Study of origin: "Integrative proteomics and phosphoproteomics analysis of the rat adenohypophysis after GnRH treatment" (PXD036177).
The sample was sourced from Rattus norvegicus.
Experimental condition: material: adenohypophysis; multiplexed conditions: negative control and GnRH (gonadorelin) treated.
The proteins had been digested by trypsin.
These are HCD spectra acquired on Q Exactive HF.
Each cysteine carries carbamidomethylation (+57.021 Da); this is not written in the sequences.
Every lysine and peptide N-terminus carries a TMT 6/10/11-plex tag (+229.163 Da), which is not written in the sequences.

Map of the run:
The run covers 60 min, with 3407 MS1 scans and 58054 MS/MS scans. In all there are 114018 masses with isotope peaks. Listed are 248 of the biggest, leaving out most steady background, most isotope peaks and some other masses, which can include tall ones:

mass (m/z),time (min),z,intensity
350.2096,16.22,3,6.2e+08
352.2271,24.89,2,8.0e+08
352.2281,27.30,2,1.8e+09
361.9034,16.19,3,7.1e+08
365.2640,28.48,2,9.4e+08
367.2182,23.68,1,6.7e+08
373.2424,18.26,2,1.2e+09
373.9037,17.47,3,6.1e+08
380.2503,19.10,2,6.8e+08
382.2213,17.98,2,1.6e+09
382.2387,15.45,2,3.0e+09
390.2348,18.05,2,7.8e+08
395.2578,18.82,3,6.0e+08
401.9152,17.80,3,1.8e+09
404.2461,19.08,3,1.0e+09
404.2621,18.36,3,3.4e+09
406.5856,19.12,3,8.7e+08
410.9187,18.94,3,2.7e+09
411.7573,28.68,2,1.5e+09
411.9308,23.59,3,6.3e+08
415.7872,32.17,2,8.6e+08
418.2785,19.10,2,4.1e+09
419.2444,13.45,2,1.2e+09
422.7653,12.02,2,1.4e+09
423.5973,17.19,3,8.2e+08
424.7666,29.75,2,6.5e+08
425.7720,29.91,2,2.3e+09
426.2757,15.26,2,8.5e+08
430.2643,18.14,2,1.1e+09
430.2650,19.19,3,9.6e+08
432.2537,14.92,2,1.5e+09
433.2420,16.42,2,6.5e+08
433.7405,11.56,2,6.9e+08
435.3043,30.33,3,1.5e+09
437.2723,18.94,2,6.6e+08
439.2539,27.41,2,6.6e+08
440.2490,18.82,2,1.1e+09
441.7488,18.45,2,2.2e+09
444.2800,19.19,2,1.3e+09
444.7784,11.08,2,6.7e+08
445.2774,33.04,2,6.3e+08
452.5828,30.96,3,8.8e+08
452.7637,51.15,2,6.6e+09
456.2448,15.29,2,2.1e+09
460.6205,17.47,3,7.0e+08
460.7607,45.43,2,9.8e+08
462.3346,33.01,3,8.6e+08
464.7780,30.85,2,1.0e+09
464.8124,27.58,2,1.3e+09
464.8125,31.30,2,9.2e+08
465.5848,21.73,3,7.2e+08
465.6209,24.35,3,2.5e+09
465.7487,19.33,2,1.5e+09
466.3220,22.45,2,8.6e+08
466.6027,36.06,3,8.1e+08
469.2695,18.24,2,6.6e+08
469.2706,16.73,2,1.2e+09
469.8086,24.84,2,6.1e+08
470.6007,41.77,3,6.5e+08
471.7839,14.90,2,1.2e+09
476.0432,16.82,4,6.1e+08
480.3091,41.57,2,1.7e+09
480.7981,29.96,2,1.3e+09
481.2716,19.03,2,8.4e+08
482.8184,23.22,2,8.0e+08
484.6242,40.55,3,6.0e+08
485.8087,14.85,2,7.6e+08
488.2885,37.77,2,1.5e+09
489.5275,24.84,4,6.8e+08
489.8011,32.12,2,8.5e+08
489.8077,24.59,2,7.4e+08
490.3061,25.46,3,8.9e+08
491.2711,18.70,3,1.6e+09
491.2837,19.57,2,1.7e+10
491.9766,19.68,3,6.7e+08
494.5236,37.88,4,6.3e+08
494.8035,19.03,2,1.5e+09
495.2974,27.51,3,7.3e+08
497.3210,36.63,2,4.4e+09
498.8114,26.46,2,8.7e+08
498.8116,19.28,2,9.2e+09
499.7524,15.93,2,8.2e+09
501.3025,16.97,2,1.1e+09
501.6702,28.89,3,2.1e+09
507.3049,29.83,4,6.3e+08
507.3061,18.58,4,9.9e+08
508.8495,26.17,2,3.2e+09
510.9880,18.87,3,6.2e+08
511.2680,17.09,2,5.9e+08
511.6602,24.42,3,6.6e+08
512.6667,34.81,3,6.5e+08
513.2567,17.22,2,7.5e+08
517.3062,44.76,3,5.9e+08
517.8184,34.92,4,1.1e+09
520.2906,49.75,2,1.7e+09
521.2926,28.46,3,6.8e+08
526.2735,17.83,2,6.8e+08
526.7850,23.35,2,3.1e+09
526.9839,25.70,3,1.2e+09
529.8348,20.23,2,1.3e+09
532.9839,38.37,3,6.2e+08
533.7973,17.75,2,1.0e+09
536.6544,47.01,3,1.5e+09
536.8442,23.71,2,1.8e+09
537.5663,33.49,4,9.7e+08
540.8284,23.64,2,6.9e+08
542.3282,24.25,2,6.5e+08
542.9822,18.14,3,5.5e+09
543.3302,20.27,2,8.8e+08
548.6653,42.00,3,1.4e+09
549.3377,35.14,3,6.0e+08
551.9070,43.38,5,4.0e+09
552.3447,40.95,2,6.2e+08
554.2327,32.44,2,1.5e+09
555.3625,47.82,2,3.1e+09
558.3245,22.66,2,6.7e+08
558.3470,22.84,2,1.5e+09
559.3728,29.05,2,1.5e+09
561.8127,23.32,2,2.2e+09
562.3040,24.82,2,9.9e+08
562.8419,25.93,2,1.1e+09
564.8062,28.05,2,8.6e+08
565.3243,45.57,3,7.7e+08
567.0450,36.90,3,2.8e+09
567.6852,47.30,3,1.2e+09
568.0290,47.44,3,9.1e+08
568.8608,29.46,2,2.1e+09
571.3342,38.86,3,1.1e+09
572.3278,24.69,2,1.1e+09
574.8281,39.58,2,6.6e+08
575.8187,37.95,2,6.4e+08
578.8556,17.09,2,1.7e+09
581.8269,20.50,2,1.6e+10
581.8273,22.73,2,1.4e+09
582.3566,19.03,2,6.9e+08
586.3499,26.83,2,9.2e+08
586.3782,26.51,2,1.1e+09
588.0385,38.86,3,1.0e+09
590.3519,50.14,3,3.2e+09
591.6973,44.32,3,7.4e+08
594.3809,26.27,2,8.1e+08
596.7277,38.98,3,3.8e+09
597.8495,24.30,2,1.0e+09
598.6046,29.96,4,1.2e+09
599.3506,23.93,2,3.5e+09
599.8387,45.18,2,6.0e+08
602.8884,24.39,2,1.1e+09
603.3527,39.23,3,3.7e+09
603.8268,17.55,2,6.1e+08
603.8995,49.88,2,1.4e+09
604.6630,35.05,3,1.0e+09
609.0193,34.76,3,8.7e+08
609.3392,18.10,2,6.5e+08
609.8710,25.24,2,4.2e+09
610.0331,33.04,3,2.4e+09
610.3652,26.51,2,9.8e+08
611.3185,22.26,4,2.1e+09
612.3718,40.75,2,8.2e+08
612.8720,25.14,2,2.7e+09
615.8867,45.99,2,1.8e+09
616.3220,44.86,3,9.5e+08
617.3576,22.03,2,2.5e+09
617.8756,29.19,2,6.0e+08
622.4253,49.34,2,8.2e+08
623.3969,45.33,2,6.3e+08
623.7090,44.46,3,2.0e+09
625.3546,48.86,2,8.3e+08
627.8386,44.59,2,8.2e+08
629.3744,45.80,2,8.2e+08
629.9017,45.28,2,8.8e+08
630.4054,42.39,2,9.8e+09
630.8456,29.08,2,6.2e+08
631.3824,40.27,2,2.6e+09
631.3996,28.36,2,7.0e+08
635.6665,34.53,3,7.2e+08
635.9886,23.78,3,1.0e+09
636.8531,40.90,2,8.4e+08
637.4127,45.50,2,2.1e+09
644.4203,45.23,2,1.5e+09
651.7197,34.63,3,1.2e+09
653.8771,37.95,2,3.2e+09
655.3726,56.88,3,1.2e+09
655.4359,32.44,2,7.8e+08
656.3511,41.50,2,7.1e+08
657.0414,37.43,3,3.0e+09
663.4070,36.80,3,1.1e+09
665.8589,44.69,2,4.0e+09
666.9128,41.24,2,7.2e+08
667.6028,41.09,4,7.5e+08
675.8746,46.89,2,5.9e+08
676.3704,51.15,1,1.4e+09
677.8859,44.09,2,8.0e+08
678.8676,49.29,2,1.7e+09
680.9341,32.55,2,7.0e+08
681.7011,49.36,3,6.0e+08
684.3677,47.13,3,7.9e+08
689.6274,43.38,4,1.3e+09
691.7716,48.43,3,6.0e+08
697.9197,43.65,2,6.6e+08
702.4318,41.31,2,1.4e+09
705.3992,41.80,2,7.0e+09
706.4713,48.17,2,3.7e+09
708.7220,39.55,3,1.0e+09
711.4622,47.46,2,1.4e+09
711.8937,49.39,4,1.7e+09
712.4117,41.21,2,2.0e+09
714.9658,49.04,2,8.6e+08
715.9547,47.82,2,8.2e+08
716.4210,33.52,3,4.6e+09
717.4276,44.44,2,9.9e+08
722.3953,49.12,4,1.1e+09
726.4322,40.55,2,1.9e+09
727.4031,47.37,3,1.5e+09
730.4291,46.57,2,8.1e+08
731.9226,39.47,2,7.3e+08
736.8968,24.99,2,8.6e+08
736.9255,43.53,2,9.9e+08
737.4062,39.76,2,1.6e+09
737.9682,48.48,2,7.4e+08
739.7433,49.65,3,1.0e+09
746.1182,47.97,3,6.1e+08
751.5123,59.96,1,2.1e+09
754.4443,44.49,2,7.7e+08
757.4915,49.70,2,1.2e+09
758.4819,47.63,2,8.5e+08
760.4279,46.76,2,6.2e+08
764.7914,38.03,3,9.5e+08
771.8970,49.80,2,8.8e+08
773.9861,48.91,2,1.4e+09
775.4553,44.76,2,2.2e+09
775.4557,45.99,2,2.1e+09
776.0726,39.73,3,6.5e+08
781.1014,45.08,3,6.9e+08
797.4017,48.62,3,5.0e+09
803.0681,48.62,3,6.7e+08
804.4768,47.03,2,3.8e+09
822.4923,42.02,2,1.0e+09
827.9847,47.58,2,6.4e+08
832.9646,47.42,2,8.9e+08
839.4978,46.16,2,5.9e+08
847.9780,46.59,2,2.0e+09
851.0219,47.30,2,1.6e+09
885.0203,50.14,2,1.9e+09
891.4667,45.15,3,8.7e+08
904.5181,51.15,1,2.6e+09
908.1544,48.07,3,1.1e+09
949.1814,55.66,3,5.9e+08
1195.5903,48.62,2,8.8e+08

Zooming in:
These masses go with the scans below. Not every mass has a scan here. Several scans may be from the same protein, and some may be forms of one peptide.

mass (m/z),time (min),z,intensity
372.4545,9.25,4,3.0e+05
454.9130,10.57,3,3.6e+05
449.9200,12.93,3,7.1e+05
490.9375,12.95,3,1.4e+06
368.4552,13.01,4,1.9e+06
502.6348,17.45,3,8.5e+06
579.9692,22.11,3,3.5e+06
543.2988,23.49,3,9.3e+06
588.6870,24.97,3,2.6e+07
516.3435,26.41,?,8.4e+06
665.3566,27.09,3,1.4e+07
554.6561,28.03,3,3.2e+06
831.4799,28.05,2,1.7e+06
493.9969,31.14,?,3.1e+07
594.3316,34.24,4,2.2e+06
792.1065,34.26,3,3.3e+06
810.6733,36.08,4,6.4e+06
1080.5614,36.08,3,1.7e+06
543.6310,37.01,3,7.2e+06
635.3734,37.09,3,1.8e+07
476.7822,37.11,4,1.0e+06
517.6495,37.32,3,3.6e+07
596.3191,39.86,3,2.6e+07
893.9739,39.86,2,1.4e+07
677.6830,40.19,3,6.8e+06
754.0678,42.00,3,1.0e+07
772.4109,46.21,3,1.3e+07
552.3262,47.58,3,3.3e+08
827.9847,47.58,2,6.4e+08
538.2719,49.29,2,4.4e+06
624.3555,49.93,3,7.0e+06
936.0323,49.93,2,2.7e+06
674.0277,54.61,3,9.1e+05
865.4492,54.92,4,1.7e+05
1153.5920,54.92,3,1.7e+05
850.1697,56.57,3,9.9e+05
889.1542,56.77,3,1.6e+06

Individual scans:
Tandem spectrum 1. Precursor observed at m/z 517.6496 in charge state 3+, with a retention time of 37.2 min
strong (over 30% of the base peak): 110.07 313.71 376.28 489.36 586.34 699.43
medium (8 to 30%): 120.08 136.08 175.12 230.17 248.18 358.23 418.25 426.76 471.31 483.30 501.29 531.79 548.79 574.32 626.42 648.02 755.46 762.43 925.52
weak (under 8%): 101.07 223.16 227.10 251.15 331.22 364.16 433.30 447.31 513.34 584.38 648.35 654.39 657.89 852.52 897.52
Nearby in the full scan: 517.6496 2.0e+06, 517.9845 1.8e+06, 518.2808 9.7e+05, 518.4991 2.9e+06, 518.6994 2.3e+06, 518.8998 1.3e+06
Sequence: QLDLPEHLK - 0.99
Source protein: Riboflavin kinase (Rfk, F7FDV5)
What each peak is: 101.07 [Imm-Q], 110.07 [Imm-H], 223.16 [internal-HL-CO], 227.10 [internal-PE], 230.17 [whole tag], 251.15 [internal-HL], 313.71 [y3++], 358.23 [b1], 364.16 [internal-PEH], 376.28 [y1], 418.25 [y5-NH3++], 426.76 [y5++], 471.31 [b2], 483.30 [y6++], 489.36 [y2], 531.79 [b7++], 586.34 [b3], 626.42 [y3], 699.43 [b4], 755.46 [y4], 852.52 [y5], 897.52 [a6], 925.52 [b6]

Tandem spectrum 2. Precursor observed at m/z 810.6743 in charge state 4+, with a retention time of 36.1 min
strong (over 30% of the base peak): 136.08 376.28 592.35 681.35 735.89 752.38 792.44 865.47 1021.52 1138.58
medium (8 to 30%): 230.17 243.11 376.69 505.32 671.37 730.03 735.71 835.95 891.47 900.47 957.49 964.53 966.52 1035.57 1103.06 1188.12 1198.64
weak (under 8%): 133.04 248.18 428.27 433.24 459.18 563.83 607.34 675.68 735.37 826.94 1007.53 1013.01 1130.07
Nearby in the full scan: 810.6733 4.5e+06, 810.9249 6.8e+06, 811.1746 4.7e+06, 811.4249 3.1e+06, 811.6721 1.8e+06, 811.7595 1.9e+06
Sequence: RPVSVSPSSSQEISENQYAVICSEK - 0.99
Source protein: Syntaxin-binding protein 5 (Stxbp5, Q9WU70)
What each peak is: 133.04 [Imm-C(cam)], 136.08 [Imm-Y], 230.17 [whole tag], 243.11 [internal-NQ], 376.28 [y1], 376.69 [y4++], 428.27 [b6++], 433.24 [y5++], 459.18 [internal-SENQ], 505.32 [y2], 563.83 [b9++], 592.35 [y3], 607.34 [b10++], 671.37 [b11++], 735.89 [b12++], 752.38 [y4], 792.44 [b13++], 826.94 [b14-H2O++], 835.95 [b14++], 865.47 [y5], 891.47 [b15-H2O++], 900.47 [b15++], 957.49 [b16++], 964.53 [y6], 1013.01 [b17-NH3++], 1021.52 [b17++], 1035.57 [y7], 1103.06 [b18++], 1130.07 [b19-NH3++], 1138.58 [b19++], 1188.12 [b20++], 1198.64 [y8]

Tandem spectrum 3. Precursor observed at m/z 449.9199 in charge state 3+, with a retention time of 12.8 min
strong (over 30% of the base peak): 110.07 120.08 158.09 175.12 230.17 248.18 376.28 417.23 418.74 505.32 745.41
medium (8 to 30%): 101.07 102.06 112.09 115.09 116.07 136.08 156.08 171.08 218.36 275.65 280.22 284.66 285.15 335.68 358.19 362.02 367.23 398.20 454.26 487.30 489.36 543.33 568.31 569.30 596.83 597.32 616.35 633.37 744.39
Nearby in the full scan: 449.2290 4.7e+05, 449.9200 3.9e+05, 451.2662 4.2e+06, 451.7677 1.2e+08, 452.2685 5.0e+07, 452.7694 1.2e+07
Sequence: HSNFQEK - 0.99
Source protein: SEC23-interacting protein (Sec23ip, A6IA18)
What each peak is: 101.07 [Imm-Q], 102.06 [Imm-E], 110.07 [Imm-H], 120.08 [Imm-F], 230.17 [whole tag], 275.65 [b3-H2O++], 284.66 [b3++], 358.19 [b4++], 367.23 [b1], 376.28 [y1], 454.26 [b2], 487.30 [y2-H2O], 505.32 [y2], 568.31 [b3], 616.35 [y3-NH3], 633.37 [y3]

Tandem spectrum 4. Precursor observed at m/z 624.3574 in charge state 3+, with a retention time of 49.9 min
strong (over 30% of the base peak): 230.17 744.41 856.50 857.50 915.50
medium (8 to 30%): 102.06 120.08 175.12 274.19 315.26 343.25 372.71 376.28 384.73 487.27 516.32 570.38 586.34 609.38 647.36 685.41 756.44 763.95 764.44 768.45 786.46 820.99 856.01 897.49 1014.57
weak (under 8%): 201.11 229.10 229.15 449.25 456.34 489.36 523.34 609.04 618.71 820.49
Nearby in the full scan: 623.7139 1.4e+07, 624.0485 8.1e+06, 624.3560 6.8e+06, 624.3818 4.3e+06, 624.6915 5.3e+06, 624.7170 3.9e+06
Sequence: QEVVTEVIPMLEVR - 0.99
Source protein: Syntaxin-binding protein 5 (Stxbp5, Q9WU70)
What each peak is: 102.06 [Imm-E], 175.12 [y1], 201.11 [internal-PM-CO], 229.10 [internal-PM], 230.17 [whole tag], 274.19 [y2], 372.71 [y6++], 487.27 [b2], 516.32 [y4], 586.34 [b3], 647.36 [y5], 685.41 [b4], 744.41 [y6], 768.45 [b5-H2O], 786.46 [b5], 897.49 [b6-H2O], 915.50 [b6], 1014.57 [b7]

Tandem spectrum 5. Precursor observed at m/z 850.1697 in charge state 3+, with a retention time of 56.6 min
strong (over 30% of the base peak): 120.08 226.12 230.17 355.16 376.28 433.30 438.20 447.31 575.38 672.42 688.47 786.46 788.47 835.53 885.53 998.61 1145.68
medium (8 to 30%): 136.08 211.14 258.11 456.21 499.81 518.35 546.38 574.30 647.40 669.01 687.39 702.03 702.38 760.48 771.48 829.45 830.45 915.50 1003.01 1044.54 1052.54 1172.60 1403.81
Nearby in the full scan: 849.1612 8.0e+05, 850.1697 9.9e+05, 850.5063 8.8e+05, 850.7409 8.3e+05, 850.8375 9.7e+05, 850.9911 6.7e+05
Sequence: SLLEVNLFPQETLFLQAK - 0.99
Source protein: FAS-associated factor 1 (Faf1, A6JYZ8)
What each peak is: 120.08 [Imm-F], 226.12 [internal-PQ], 230.17 [whole tag], 258.11 [internal-QE], 355.16 [internal-PQE], 376.28 [y1], 447.31 [y2], 456.21 [internal-PQET], 575.38 [y3], 672.42 [b4], 771.48 [b5], 835.53 [y5], 885.53 [b6], 998.61 [b7], 1145.68 [b8], 1403.81 [y10]

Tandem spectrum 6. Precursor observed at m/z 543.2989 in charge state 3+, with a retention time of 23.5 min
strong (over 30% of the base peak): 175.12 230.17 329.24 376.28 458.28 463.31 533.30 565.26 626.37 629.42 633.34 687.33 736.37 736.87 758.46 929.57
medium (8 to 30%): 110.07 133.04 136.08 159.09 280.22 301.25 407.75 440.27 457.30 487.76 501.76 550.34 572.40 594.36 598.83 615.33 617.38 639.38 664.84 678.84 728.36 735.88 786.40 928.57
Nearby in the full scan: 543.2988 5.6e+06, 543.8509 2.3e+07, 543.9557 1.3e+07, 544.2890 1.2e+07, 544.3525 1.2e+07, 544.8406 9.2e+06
Sequence: RAQAWCYSK - 0.99
Source protein: Ras-related protein Rab-7a (Rab7a, P09527)
What each peak is: 133.04 [Imm-C(cam)], 136.08 [Imm-Y], 159.09 [Imm-W], 230.17 [whole tag], 376.28 [y1], 463.31 [y2], 501.76 [b6++], 626.37 [y3], 639.38 [b4-NH3], 786.40 [y4]

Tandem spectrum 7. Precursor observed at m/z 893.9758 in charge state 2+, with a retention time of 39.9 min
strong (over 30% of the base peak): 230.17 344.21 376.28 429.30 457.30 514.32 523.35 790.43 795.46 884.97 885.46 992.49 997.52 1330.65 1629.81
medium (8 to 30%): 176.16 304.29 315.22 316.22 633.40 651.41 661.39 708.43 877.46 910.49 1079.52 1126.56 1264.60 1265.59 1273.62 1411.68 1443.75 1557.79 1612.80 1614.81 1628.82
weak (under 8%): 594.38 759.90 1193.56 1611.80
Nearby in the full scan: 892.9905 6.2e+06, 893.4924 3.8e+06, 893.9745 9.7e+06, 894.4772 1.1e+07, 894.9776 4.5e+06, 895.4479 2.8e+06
Sequence: NIGFESDSGGAFK - 0.99
Source protein: Nuclear pore complex protein Nup50 (Nup50, O08587)
What each peak is: 230.17 [whole tag], 316.22 [a1], 344.21 [b1], 376.28 [y1], 429.30 [a2], 457.30 [b2], 514.32 [b3], 523.35 [y2], 594.38 [y3], 633.40 [y4-H2O], 651.41 [y4], 661.39 [b4], 708.43 [y5], 790.43 [b5], 795.46 [y6], 877.46 [b6], 884.97 [precursor-H2O++], 885.46 [precursor-NH3++], 910.49 [y7], 992.49 [b7], 997.52 [y8], 1079.52 [b8], 1126.56 [y9], 1193.56 [b10], 1264.60 [b11], 1273.62 [y10], 1330.65 [y11], 1411.68 [b12], 1443.75 [y12]

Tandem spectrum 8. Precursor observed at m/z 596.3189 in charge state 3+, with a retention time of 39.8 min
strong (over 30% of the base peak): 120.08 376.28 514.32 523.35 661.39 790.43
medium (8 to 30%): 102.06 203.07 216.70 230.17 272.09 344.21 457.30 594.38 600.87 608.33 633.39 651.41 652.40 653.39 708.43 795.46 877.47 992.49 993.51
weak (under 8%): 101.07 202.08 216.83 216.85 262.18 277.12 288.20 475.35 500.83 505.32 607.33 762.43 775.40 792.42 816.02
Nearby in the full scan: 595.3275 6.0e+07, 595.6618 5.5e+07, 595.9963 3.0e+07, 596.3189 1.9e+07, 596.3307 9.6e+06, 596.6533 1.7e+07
The same neutral mass as scan 7, at another charge and at about the same time. Shared peaks include that scan's b6, b7, y1, y2, y3, y4, y5 and y6.
Sequence: NIGFESDSGGAFK - 0.99
Source protein: Nuclear pore complex protein Nup50 (Nup50, O08587)
What each peak is: 102.06 [Imm-E], 120.08 [Imm-F], 202.08 [internal-SGG], 203.07 [internal-SD], 230.17 [whole tag], 262.18 [y2++], 277.12 [internal-FE], 344.21 [b1], 376.28 [y1], 457.30 [b2], 514.32 [b3], 523.35 [y2], 594.38 [y3], 633.39 [y4-H2O], 651.41 [y4], 661.39 [b4], 708.43 [y5], 762.43 [a5], 790.43 [b5], 795.46 [y6], 877.47 [b6], 992.49 [b7]

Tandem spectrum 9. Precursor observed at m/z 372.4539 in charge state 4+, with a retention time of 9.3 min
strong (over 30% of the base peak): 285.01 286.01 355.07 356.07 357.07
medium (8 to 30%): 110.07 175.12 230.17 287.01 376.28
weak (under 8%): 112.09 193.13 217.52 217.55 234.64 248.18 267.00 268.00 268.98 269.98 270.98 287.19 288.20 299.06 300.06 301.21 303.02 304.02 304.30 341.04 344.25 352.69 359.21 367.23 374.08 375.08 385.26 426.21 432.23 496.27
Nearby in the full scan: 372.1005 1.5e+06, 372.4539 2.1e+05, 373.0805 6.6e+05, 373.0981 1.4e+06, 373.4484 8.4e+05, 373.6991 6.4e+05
Sequence: HAHEM(ox)M(ox)LK - 0.90
Source protein: Syntaxin-binding protein 5 (Stxbp5, Q9WU70)
What each peak is: 110.07 [Imm-H], 230.17 [whole tag], 352.69 [b4++], 367.23 [b1], 376.28 [y1], 426.21 [b5++], 496.27 [precursor+++]

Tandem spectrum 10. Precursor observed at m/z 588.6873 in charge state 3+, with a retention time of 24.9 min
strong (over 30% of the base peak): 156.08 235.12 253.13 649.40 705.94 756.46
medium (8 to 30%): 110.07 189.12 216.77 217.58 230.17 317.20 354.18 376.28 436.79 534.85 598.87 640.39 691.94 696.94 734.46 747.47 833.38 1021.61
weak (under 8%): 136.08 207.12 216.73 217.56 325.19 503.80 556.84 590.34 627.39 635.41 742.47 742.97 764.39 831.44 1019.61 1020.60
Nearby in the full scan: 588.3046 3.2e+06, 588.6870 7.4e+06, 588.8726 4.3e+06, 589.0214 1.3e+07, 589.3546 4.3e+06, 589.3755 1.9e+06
Sequence: SPTKPVQTITPH - 0.99
Source protein: Syntaxin-binding protein 5 (Stxbp5, Q9WU70)
What each peak is: 110.07 [Imm-H], 156.08 [y1], 230.17 [whole tag], 235.12 [y2-H2O], 253.13 [y2], 317.20 [b1], 354.18 [y3], 436.79 [b4++], 534.85 [b6++], 598.87 [b7++], 640.39 [b8-H2O++], 649.40 [b8++], 696.94 [b9-H2O++], 705.94 [b9++], 756.46 [b10++]

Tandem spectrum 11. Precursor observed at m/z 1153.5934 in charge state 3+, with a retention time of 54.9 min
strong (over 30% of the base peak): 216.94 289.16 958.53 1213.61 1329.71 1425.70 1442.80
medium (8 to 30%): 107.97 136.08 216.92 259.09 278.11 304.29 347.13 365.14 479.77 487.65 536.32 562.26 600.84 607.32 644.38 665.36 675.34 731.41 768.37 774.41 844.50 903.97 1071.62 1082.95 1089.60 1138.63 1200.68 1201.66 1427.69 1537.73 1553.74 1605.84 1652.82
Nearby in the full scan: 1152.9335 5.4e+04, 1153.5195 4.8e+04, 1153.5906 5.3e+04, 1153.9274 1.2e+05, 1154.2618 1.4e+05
Sequence: SVLDSLNLEEIYNSVQPDPENVVLGTDGGR - 0.99
Source protein: SEC23-interacting protein (Sec23ip, A6IA18)
What each peak is: 136.08 [Imm-Y], 259.09 [internal-EE], 278.11 [internal-YN], 289.16 [y3], 347.13 [internal-YNS-H2O], 365.14 [internal-YNS], 562.26 [y6], 607.32 [y12++], 644.38 [b4], 675.34 [y7], 731.41 [b5], 768.37 [y15-H2O++], 774.41 [y8], 844.50 [b6], 958.53 [b7], 1071.62 [b8], 1200.68 [b9], 1213.61 [y12], 1329.71 [b10], 1425.70 [y14], 1442.80 [b11], 1553.74 [y15], 1605.84 [b12], 1652.82 [y16]

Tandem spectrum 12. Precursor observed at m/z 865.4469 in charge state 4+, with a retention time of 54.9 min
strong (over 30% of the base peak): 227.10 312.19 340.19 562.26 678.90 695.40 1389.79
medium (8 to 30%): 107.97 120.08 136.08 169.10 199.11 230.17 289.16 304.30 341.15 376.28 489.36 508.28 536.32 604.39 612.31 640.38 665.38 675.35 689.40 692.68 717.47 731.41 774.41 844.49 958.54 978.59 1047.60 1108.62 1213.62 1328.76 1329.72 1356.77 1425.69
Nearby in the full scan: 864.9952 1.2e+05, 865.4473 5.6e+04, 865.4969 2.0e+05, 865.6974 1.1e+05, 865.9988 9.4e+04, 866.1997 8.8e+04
Same neutral mass as scan 11, in a different charge state and at about the same time. Shared peaks include scan 11's b7, b10, y3, y6, y7, y8, y12 and y14.
Sequence: SVLDSLNLEEIYNSVQPDPENVVLGTDGGR - 0.90
Source protein: SEC23-interacting protein (Sec23ip, A6IA18)
What each peak is: 136.08 [Imm-Y], 230.17 [whole tag], 289.16 [y3], 341.15 [internal-QPD], 562.26 [y6], 675.35 [y7], 731.41 [b5], 774.41 [y8], 844.49 [b6], 958.54 [b7], 1213.62 [y12], 1329.72 [b10], 1425.69 [y14]

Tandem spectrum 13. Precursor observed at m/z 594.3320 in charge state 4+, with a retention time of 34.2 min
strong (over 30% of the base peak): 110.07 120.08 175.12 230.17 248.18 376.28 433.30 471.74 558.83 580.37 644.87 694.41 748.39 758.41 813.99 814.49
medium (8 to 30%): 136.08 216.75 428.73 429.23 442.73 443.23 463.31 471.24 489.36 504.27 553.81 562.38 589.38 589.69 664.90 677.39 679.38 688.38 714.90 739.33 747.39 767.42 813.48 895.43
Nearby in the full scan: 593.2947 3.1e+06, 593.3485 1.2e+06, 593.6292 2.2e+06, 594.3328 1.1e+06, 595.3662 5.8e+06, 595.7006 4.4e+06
Sequence: KSDAAQGATSASFNFGK - 0.99
Source protein: Nuclear pore complex protein Nup50 (Nup50, O08587)
What each peak is: 120.08 [Imm-F], 230.17 [whole tag], 376.28 [y1], 433.30 [y2], 558.83 [b7++], 580.37 [y3], 644.87 [b9++], 677.39 [y4-NH3], 679.38 [b10-H2O++], 688.38 [b10++], 694.41 [y4], 714.90 [b11-H2O++], 758.41 [b12-H2O++], 767.42 [b12++]

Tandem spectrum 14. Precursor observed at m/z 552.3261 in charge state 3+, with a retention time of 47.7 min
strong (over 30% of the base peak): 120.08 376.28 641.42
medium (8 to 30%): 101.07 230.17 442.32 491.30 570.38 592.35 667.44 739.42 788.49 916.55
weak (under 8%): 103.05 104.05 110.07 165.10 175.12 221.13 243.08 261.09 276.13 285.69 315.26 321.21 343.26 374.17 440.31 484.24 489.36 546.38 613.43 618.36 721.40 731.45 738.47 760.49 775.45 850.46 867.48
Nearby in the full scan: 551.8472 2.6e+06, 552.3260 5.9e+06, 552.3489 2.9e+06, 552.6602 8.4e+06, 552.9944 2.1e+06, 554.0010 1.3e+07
Sequence: LVQAFQFTDK - 0.99
Source protein: Peroxiredoxin-1 (Prdx1, Q63716)
What each peak is: 101.07 [Imm-Q], 120.08 [Imm-F], 230.17 [whole tag], 276.13 [internal-FQ], 315.26 [a1], 343.26 [b1], 376.28 [y1], 442.32 [b2], 491.30 [y2], 570.38 [b3], 592.35 [y3], 613.43 [a4], 641.42 [b4], 721.40 [y4-H2O], 739.42 [y4], 760.49 [a5], 788.49 [b5], 850.46 [y5-NH3], 867.48 [y5], 916.55 [b6]

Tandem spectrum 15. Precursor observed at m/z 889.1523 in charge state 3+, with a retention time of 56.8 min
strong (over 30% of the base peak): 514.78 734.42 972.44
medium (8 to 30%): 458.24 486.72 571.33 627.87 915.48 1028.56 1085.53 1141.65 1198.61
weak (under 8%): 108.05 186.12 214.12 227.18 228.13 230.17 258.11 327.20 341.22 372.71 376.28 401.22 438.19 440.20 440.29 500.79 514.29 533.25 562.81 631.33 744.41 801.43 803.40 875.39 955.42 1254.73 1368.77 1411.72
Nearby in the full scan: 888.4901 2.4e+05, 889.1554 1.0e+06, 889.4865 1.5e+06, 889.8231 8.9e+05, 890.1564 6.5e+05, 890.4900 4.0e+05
Sequence: ADTNLGNILLNVLIPPNMPCTR - 0.99
Source protein: Nuclear pore complex protein Nup50 (Nup50, O08587)
What each peak is: 186.12 [internal-NV-CO], 214.12 [internal-NV], 227.18 [internal-IL], 228.13 [internal-NL], 230.17 [whole tag], 327.20 [internal-LNV], 341.22 [internal-NIL], 438.19 [y7++], 440.20 [internal-PPNM], 440.29 [internal-LLNV], 486.72 [y8++], 533.25 [y4], 631.33 [b4], 744.41 [b5], 801.43 [b6], 875.39 [y7], 915.48 [b7], 955.42 [y8-NH3], 972.44 [y8], 1028.56 [b8], 1085.53 [y9], 1141.65 [b9], 1198.61 [y10], 1254.73 [b10], 1368.77 [b11], 1411.72 [y12]

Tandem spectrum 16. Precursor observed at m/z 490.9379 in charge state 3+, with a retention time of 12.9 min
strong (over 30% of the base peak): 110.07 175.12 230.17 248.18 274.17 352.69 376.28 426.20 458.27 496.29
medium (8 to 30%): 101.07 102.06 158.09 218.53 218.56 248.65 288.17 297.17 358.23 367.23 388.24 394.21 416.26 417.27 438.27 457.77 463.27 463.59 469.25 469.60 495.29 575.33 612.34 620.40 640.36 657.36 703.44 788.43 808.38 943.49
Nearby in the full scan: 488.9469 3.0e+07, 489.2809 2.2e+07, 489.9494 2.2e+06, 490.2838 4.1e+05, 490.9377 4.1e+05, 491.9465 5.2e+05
Against scan 9, this peptide measures about 15.99 Da lighter. Recurring here: that scan's b1, b4++, b5++ and y1.
Sequence: HAHEM(ox)MLK - 0.98
Source protein: Syntaxin-binding protein 5 (Stxbp5, Q9WU70)
What each peak is: 102.06 [Imm-E], 110.07 [Imm-H], 230.17 [whole tag], 288.17 [b3++], 352.69 [b4++], 367.23 [b1], 376.28 [y1], 426.20 [b5++], 438.27 [b2], 575.33 [b3], 620.40 [y3], 703.44 [y4-CH4SO]

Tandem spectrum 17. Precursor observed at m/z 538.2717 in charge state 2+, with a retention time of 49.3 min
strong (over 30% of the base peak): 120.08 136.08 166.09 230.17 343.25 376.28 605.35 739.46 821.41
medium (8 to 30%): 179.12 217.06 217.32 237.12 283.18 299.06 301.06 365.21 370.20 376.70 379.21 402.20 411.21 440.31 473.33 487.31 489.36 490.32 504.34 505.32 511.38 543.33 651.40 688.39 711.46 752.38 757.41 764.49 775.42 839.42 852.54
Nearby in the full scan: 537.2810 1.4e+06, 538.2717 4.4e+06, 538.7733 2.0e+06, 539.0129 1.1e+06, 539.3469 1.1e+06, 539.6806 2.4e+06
Sequence: LFDM(ox)SAF - 0.99
Source protein: Dystroglycan 1 (Dag1, F1M8K0)
What each peak is: 120.08 [Imm-F], 166.09 [y1], 230.17 [whole tag], 237.12 [y2], 343.25 [b1], 490.32 [b2], 605.35 [b3], 752.38 [b4], 775.42 [b5-CH4SO], 821.41 [b5-H2O], 839.42 [b5]

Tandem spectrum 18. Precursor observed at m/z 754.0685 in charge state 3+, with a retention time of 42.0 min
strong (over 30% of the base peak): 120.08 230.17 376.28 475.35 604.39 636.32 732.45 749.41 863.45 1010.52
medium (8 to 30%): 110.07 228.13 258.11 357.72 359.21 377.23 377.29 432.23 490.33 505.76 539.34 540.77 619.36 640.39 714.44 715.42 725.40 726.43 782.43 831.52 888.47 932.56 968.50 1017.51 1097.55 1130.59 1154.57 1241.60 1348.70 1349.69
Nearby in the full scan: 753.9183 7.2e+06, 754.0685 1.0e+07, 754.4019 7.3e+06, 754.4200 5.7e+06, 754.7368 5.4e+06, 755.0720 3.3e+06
Sequence: EYNLNFSGSSTVQEVK - 0.99
Source protein: FAS-associated factor 1 (Faf1, A6JYZ8)
What each peak is: 120.08 [Imm-F], 228.13 [internal-NL], 230.17 [whole tag], 258.11 [internal-QE], 357.72 [y4-H2O++], 359.21 [b1], 376.28 [y1], 475.35 [y2], 604.39 [y3], 636.32 [b3], 714.44 [y4-H2O], 715.42 [y4-NH3], 732.45 [y4], 749.41 [b4], 831.52 [y5], 863.45 [b5], 932.56 [y6], 1010.52 [b6], 1097.55 [b7], 1130.59 [precursor++], 1154.57 [b8], 1241.60 [b9]

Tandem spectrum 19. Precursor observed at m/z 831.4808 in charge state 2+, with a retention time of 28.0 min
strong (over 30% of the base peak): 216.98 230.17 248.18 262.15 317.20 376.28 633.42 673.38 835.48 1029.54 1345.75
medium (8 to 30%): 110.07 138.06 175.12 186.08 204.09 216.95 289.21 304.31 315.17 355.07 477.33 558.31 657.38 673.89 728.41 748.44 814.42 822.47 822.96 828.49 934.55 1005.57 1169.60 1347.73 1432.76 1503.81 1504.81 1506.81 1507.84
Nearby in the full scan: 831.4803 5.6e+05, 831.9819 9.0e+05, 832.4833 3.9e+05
Sequence: SPGSVAVSN(deam)GVTK - 0.99
Source protein: SEC23-interacting protein (Sec23ip, A6IA18)
What each peak is: 230.17 [whole tag], 289.21 [a1], 315.17 [internal-GSVA], 317.20 [b1], 376.28 [y1], 477.33 [y2], 558.31 [b4], 633.42 [y4], 657.38 [b5], 673.38 [y12++], 728.41 [b6], 748.44 [y5], 822.47 [precursor-H2O++], 822.96 [precursor-NH3++], 835.48 [y6], 934.55 [y7], 1005.57 [y8], 1029.54 [b9], 1345.75 [y12]

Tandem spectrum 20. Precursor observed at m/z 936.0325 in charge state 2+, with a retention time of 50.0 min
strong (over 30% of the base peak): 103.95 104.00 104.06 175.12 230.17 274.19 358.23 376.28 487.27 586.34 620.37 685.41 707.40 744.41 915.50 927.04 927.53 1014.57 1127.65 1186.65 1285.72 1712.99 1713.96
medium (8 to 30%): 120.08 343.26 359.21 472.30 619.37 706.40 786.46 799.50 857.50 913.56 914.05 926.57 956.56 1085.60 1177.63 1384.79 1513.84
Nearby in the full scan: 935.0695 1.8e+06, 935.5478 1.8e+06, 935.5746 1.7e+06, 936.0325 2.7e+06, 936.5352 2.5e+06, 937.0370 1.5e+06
Same neutral mass as scan 4, at another charge and at about the same time. Recurring here: that scan's b3, b4, b5, b6, b7, y1, y2 and y6.
Sequence: QEVVTEVIPMLEVR - 0.99
Source protein: Syntaxin-binding protein 5 (Stxbp5, Q9WU70)
What each peak is: 175.12 [y1], 230.17 [whole tag], 274.19 [y2], 358.23 [b1], 487.27 [b2], 586.34 [b3], 685.41 [b4], 744.41 [y6], 786.46 [b5], 857.50 [y7], 915.50 [b6], 956.56 [y8], 1014.57 [b7], 1085.60 [y9], 1127.65 [b8], 1186.65 [y10], 1285.72 [y11], 1384.79 [y12], 1513.84 [y13]

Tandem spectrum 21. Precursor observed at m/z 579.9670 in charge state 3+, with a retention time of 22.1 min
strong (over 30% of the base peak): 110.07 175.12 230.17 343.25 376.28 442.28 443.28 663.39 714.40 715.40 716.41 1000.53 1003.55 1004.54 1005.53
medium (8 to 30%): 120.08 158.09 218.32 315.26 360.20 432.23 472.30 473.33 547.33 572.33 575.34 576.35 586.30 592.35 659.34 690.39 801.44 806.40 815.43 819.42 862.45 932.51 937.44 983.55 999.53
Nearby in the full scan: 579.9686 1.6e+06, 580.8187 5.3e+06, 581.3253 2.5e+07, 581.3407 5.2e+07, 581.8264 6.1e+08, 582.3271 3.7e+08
Sequence: HEYFMHATDK via the M+1 peak - 0.99
Source protein: Dystroglycan 1 (Dag1, F1M8K0)
What each peak is: 110.07 [Imm-H], 120.08 [Imm-F], 230.17 [whole tag], 376.28 [y1], 592.35 [y3], 659.34 [b3], 663.39 [y4], 806.40 [b4], 937.44 [b5]

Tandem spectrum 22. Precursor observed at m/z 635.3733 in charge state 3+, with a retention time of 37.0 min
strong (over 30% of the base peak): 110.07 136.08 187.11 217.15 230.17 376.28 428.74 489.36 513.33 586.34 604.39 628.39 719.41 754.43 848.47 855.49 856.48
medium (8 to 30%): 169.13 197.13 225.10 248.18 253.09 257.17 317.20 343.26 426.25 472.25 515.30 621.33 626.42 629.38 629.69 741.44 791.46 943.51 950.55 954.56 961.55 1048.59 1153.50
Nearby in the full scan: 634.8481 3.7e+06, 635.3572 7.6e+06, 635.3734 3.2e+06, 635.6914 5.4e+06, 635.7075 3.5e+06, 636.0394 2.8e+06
Sequence: LAGDPAPVVNDIHK - 0.99
Source protein: Dystroglycan 1 (Dag1, F1M8K0)
What each peak is: 110.07 [Imm-H], 169.13 [internal-PV-CO], 197.13 [internal-PV], 230.17 [whole tag], 257.17 [y2++], 343.26 [b1], 376.28 [y1], 513.33 [y2], 586.34 [b4], 626.42 [y3], 629.69 [precursor-NH3+++], 741.44 [y4], 754.43 [b6], 855.49 [y5], 950.55 [b8], 954.56 [y6]
Probably mixed in: SPTLYGISHDDLK/3 at m/z 635.36, with 489.36 [y2], 515.30 [b3], 604.39 [y3], 628.39 [b4], 719.41 [y4], 791.46 [b5], 848.47 [b6], 856.48 [y5], 943.51 [y6], 961.55 [b7], 1048.59 [b8]

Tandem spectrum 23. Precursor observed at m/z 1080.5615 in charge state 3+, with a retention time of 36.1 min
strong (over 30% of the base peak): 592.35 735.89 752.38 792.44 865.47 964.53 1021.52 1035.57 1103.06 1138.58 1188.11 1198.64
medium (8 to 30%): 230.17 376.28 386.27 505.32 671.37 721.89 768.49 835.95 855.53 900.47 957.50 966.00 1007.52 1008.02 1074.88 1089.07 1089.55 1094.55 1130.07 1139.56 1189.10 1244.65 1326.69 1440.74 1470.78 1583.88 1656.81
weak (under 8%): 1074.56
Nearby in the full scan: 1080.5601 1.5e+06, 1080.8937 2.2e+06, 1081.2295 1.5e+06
Same neutral mass as scan 2, at another charge and at about the same time. Shared peaks include scan 2's y1, y2, y3, y4, y5, y6, y7 and y8.
Sequence: RPVSVSPSSSQEISENQYAVICSEK - 0.99
Source protein: Syntaxin-binding protein 5 (Stxbp5, Q9WU70)
What each peak is: 230.17 [whole tag], 376.28 [y1], 386.27 [b1], 505.32 [y2], 592.35 [y3], 671.37 [b11++], 735.89 [b12++], 752.38 [y4], 768.49 [b5], 792.44 [b13++], 835.95 [b14++], 855.53 [b6], 865.47 [y5], 900.47 [b15++], 957.50 [b16++], 964.53 [y6], 1021.52 [b17++], 1035.57 [y7], 1074.56 [precursor-H2O+++], 1074.88 [precursor-NH3+++], 1094.55 [b18-NH3++], 1103.06 [b18++], 1130.07 [b19-NH3++], 1138.58 [b19++], 1188.11 [b20++], 1198.64 [y8], 1244.65 [b21++], 1326.69 [y9], 1440.74 [y10], 1470.78 [b12], 1583.88 [b13], 1656.81 [y12]

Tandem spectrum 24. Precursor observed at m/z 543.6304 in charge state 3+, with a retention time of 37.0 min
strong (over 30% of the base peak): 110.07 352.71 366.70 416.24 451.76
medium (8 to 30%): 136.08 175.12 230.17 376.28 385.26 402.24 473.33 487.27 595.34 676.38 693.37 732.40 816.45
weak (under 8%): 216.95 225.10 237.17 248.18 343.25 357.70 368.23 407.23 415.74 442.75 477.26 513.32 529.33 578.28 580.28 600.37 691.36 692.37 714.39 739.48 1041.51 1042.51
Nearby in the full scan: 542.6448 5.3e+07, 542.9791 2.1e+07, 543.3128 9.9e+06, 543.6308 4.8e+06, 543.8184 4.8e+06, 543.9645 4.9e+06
Sequence: LWATDHYQPLR - 0.99
Source protein: Transcription initiation factor TFIID subunit 5 (Taf5, A6JHP4)
What each peak is: 110.07 [Imm-H], 136.08 [Imm-Y], 175.12 [y1], 230.17 [whole tag], 343.25 [b1], 368.23 [y3-NH3], 385.26 [y3], 407.23 [y6++], 477.26 [b6++], 513.32 [y4], 529.33 [b2], 600.37 [b3], 676.38 [y5], 816.45 [b5]

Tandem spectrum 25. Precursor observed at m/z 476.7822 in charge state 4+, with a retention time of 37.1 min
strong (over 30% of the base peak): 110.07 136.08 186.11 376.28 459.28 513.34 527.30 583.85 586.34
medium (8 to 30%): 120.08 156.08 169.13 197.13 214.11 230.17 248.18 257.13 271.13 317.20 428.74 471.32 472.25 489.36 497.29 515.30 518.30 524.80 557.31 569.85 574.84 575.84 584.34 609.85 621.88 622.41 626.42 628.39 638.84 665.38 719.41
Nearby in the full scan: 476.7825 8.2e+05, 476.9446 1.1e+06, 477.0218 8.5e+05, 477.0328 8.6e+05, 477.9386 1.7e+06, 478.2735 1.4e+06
The same neutral mass as scan 22, in a different charge state and at about the same time. Shared peaks include scan 22's b4, y1, y2 and y3.
Sequence: LAGDPAPVVNDIHK - 0.90
Source protein: Dystroglycan 1 (Dag1, F1M8K0)
What each peak is: 110.07 [Imm-H], 230.17 [whole tag], 376.28 [y1], 513.34 [y2], 575.84 [y8++], 586.34 [b4], 626.42 [y3], 665.38 [b5-H2O]

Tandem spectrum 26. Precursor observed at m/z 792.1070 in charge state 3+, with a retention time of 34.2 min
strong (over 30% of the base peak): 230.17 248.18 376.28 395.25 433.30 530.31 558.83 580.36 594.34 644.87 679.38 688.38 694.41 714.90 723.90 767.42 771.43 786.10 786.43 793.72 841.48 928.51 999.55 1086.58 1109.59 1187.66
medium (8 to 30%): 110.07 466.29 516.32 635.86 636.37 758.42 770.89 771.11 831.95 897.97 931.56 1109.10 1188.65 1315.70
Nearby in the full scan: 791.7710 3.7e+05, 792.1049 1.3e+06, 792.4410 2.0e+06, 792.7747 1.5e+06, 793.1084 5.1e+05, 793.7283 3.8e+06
Same neutral mass as scan 13, at another charge and at about the same time. Recurring here: scan 13's b7++, b9++, b10++, b12++, y1, y2, y3 and y4.
Sequence: KSDAAQGATSASFNFGK - 0.99
Source protein: Nuclear pore complex protein Nup50 (Nup50, O08587)
What each peak is: 230.17 [whole tag], 376.28 [y1], 395.25 [b3++], 433.30 [y2], 466.29 [b5++], 530.31 [b6++], 558.83 [b7++], 580.36 [y3], 594.34 [b8++], 635.86 [b9-H2O++], 644.87 [b9++], 679.38 [b10-H2O++], 688.38 [b10++], 694.41 [y4], 714.90 [b11-H2O++], 723.90 [b11++], 758.42 [b12-H2O++], 767.42 [b12++], 786.10 [precursor-H2O+++], 786.43 [precursor-NH3+++], 831.95 [b13-H2O++], 841.48 [y5], 897.97 [b14++], 928.51 [y6], 931.56 [b5], 999.55 [y7], 1086.58 [y8], 1315.70 [y11]

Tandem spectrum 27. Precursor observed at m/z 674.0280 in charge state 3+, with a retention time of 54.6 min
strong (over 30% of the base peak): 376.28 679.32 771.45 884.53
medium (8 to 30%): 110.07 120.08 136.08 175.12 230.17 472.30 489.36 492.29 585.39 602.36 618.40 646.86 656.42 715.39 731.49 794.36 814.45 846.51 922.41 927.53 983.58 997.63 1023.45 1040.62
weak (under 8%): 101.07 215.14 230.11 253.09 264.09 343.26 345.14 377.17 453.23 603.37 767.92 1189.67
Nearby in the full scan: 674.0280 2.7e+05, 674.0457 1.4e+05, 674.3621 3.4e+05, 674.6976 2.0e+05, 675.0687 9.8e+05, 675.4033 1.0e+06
Sequence: LELADLLTQDPEMFR - 0.99
Source protein: Ubiquitin/ISG15-conjugating enzyme E2 L6 (Ube2l6, Q4V8J2)
What each peak is: 101.07 [Imm-Q], 120.08 [Imm-F], 175.12 [y1], 215.14 [internal-LT], 230.11 [internal-TQ], 230.17 [whole tag], 343.26 [b1], 345.14 [internal-TQD], 453.23 [y3], 472.30 [b2], 585.39 [b3], 656.42 [b4], 679.32 [y5], 771.45 [b5], 794.36 [y6], 884.53 [b6], 922.41 [y7], 1023.45 [y8]

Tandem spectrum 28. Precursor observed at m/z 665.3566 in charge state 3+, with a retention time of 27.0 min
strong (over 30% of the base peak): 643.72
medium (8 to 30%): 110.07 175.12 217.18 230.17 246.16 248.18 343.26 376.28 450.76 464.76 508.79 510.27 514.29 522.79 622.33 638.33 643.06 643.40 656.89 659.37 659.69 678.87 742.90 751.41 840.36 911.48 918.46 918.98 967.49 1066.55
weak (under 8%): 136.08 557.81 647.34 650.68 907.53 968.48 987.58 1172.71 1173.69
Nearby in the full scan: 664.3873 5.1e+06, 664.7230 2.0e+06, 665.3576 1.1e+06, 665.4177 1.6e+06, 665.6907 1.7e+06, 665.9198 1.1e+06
Sequence: RPSTQEVSELQATYR - 0.99
Source protein: Thyroid hormone receptor interactor 4 (Trip4, A0ABK0LWZ7)
What each peak is: 136.08 [Imm-Y], 175.12 [y1], 230.17 [whole tag], 464.76 [b6++], 510.27 [y4], 514.29 [b7++], 557.81 [b8++], 622.33 [b9++], 638.33 [y5], 659.69 [precursor-NH3+++], 678.87 [b10++], 742.90 [b11++], 751.41 [y6], 911.48 [b6-NH3], 967.49 [y8], 1066.55 [y9]

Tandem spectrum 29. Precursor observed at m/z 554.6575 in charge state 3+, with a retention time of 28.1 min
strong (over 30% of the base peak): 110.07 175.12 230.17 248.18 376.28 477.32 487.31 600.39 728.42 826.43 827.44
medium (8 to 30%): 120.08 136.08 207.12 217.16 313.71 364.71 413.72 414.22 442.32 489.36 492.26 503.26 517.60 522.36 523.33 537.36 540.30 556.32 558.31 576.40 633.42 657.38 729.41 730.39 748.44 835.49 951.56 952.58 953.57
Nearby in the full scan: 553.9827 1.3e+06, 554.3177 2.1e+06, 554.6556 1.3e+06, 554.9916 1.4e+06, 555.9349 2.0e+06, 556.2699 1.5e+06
Same neutral mass as scan 19, in a different charge state and at about the same time. Recurring here: scan 19's b4, b5, b6, y1, y2, y4 and y5.
Sequence: SPGSVAVSN(deam)GVTK - 0.90
Source protein: SEC23-interacting protein (Sec23ip, A6IA18)
What each peak is: 230.17 [whole tag], 376.28 [y1], 477.32 [y2], 540.30 [b4-H2O], 558.31 [b4], 576.40 [y3], 633.42 [y4], 657.38 [b5], 728.42 [b6], 748.44 [y5]

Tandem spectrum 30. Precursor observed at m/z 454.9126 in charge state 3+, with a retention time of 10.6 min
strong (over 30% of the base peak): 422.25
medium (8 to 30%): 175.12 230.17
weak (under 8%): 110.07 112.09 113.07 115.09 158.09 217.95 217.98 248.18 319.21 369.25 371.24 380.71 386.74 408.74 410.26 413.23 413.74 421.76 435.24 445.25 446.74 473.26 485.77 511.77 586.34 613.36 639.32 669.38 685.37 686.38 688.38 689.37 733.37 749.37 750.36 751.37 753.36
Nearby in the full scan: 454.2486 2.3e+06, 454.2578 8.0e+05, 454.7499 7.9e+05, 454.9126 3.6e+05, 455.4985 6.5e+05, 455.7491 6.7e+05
Sequence: no peptide assigned

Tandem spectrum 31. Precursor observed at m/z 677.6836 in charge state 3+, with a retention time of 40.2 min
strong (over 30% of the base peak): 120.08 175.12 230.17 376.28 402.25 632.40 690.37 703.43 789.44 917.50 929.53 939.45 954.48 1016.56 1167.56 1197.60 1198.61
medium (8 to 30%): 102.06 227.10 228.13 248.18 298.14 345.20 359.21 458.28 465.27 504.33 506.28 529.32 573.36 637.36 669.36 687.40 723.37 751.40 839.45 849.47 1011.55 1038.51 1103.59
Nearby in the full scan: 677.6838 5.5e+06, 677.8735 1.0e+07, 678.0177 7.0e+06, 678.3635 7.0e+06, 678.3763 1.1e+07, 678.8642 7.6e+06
Sequence: MQSFSEVELNNM(ox)K - 0.99
Source protein: Dystroglycan 1 (Dag1, F1M8K0)
What each peak is: 102.06 [Imm-E], 120.08 [Imm-F], 230.17 [whole tag], 376.28 [y1], 506.28 [y2-NH3], 573.36 [y3-CH4SO], 637.36 [y3], 687.40 [y4-CH4SO], 723.37 [b4], 751.40 [y4], 929.53 [y6-CH4SO], 939.45 [b6], 1038.51 [b7], 1167.56 [b8]

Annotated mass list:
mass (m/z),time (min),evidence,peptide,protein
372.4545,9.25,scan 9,HAHEM(ox)M(ox)LK,Stxbp5
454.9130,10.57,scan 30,unknown,-
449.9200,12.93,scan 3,HSNFQEK,Sec23ip
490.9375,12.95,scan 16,HAHEM(ox)MLK,Stxbp5
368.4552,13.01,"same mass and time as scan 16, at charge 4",HAHEM(ox)MLK,Stxbp5
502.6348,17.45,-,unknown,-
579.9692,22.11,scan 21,HEYFMHATDK via the M+1 peak,Dag1
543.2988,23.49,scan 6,RAQAWCYSK,Rab7a
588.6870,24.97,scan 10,SPTKPVQTITPH,Stxbp5
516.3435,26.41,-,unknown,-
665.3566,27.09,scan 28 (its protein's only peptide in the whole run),RPSTQEVSELQATYR,Trip4 (rests on one peptide)
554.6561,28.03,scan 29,SPGSVAVSN(deam)GVTK,Sec23ip
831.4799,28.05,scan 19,SPGSVAVSN(deam)GVTK,Sec23ip
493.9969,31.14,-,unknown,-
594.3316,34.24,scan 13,KSDAAQGATSASFNFGK,Nup50
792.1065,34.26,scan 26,KSDAAQGATSASFNFGK,Nup50
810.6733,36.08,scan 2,RPVSVSPSSSQEISENQYAVICSEK,Stxbp5
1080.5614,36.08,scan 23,RPVSVSPSSSQEISENQYAVICSEK,Stxbp5
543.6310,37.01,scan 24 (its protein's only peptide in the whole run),LWATDHYQPLR,Taf5 (rests on one peptide)
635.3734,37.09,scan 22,LAGDPAPVVNDIHK,Dag1
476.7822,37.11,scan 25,LAGDPAPVVNDIHK,Dag1
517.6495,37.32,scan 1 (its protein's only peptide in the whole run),QLDLPEHLK,Rfk (rests on one peptide)
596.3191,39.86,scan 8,NIGFESDSGGAFK,Nup50
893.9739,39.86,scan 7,NIGFESDSGGAFK,Nup50
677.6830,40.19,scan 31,MQSFSEVELNNM(ox)K,Dag1
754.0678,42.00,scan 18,EYNLNFSGSSTVQEVK,Faf1
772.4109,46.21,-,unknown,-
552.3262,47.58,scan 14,LVQAFQFTDK,Prdx1
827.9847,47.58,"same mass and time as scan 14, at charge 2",LVQAFQFTDK,Prdx1
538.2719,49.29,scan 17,LFDM(ox)SAF,Dag1
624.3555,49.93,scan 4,QEVVTEVIPMLEVR,Stxbp5
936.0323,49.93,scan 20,QEVVTEVIPMLEVR,Stxbp5
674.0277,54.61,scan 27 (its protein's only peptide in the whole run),LELADLLTQDPEMFR,Ube2l6 (rests on one peptide)
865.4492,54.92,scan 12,SVLDSLNLEEIYNSVQPDPENVVLGTDGGR,Sec23ip
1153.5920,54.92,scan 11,SVLDSLNLEEIYNSVQPDPENVVLGTDGGR,Sec23ip
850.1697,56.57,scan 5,SLLEVNLFPQETLFLQAK,Faf1
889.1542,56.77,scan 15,ADTNLGNILLNVLIPPNMPCTR,Nup50

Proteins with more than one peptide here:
- Scans 2, 4, 9, 10, 16, 20 and 23: 4 peptides of Syntaxin-binding protein 5 (Stxbp5, Q9WU70). These scans cover residues 269-280, 534-547, 898-922 and 1136-1143 of its 1152 residues.
- Scans 3, 11, 12, 19 and 29: 3 peptides of SEC23-interacting protein (Sec23ip, A6IA18). These scans cover residues 286-315 and 601-620 of its 1005 residues.
- Scans 5 and 18: 2 peptides of FAS-associated factor 1 (Faf1, A6JYZ8). These scans cover residues 205-220 and 631-648 of its 649 residues.
- Scans 7, 8, 13, 15 and 26: 3 peptides of Nuclear pore complex protein Nup50 (Nup50, O08587). These scans cover residues 47-59, 258-274 and 396-417 of its 467 residues.
- Scans 17, 21, 22, 25 and 31: 4 peptides of Dystroglycan 1 (Dag1, F1M8K0). These scans cover residues 212-224, 233-239, 571-580 and 610-623 of its 893 residues.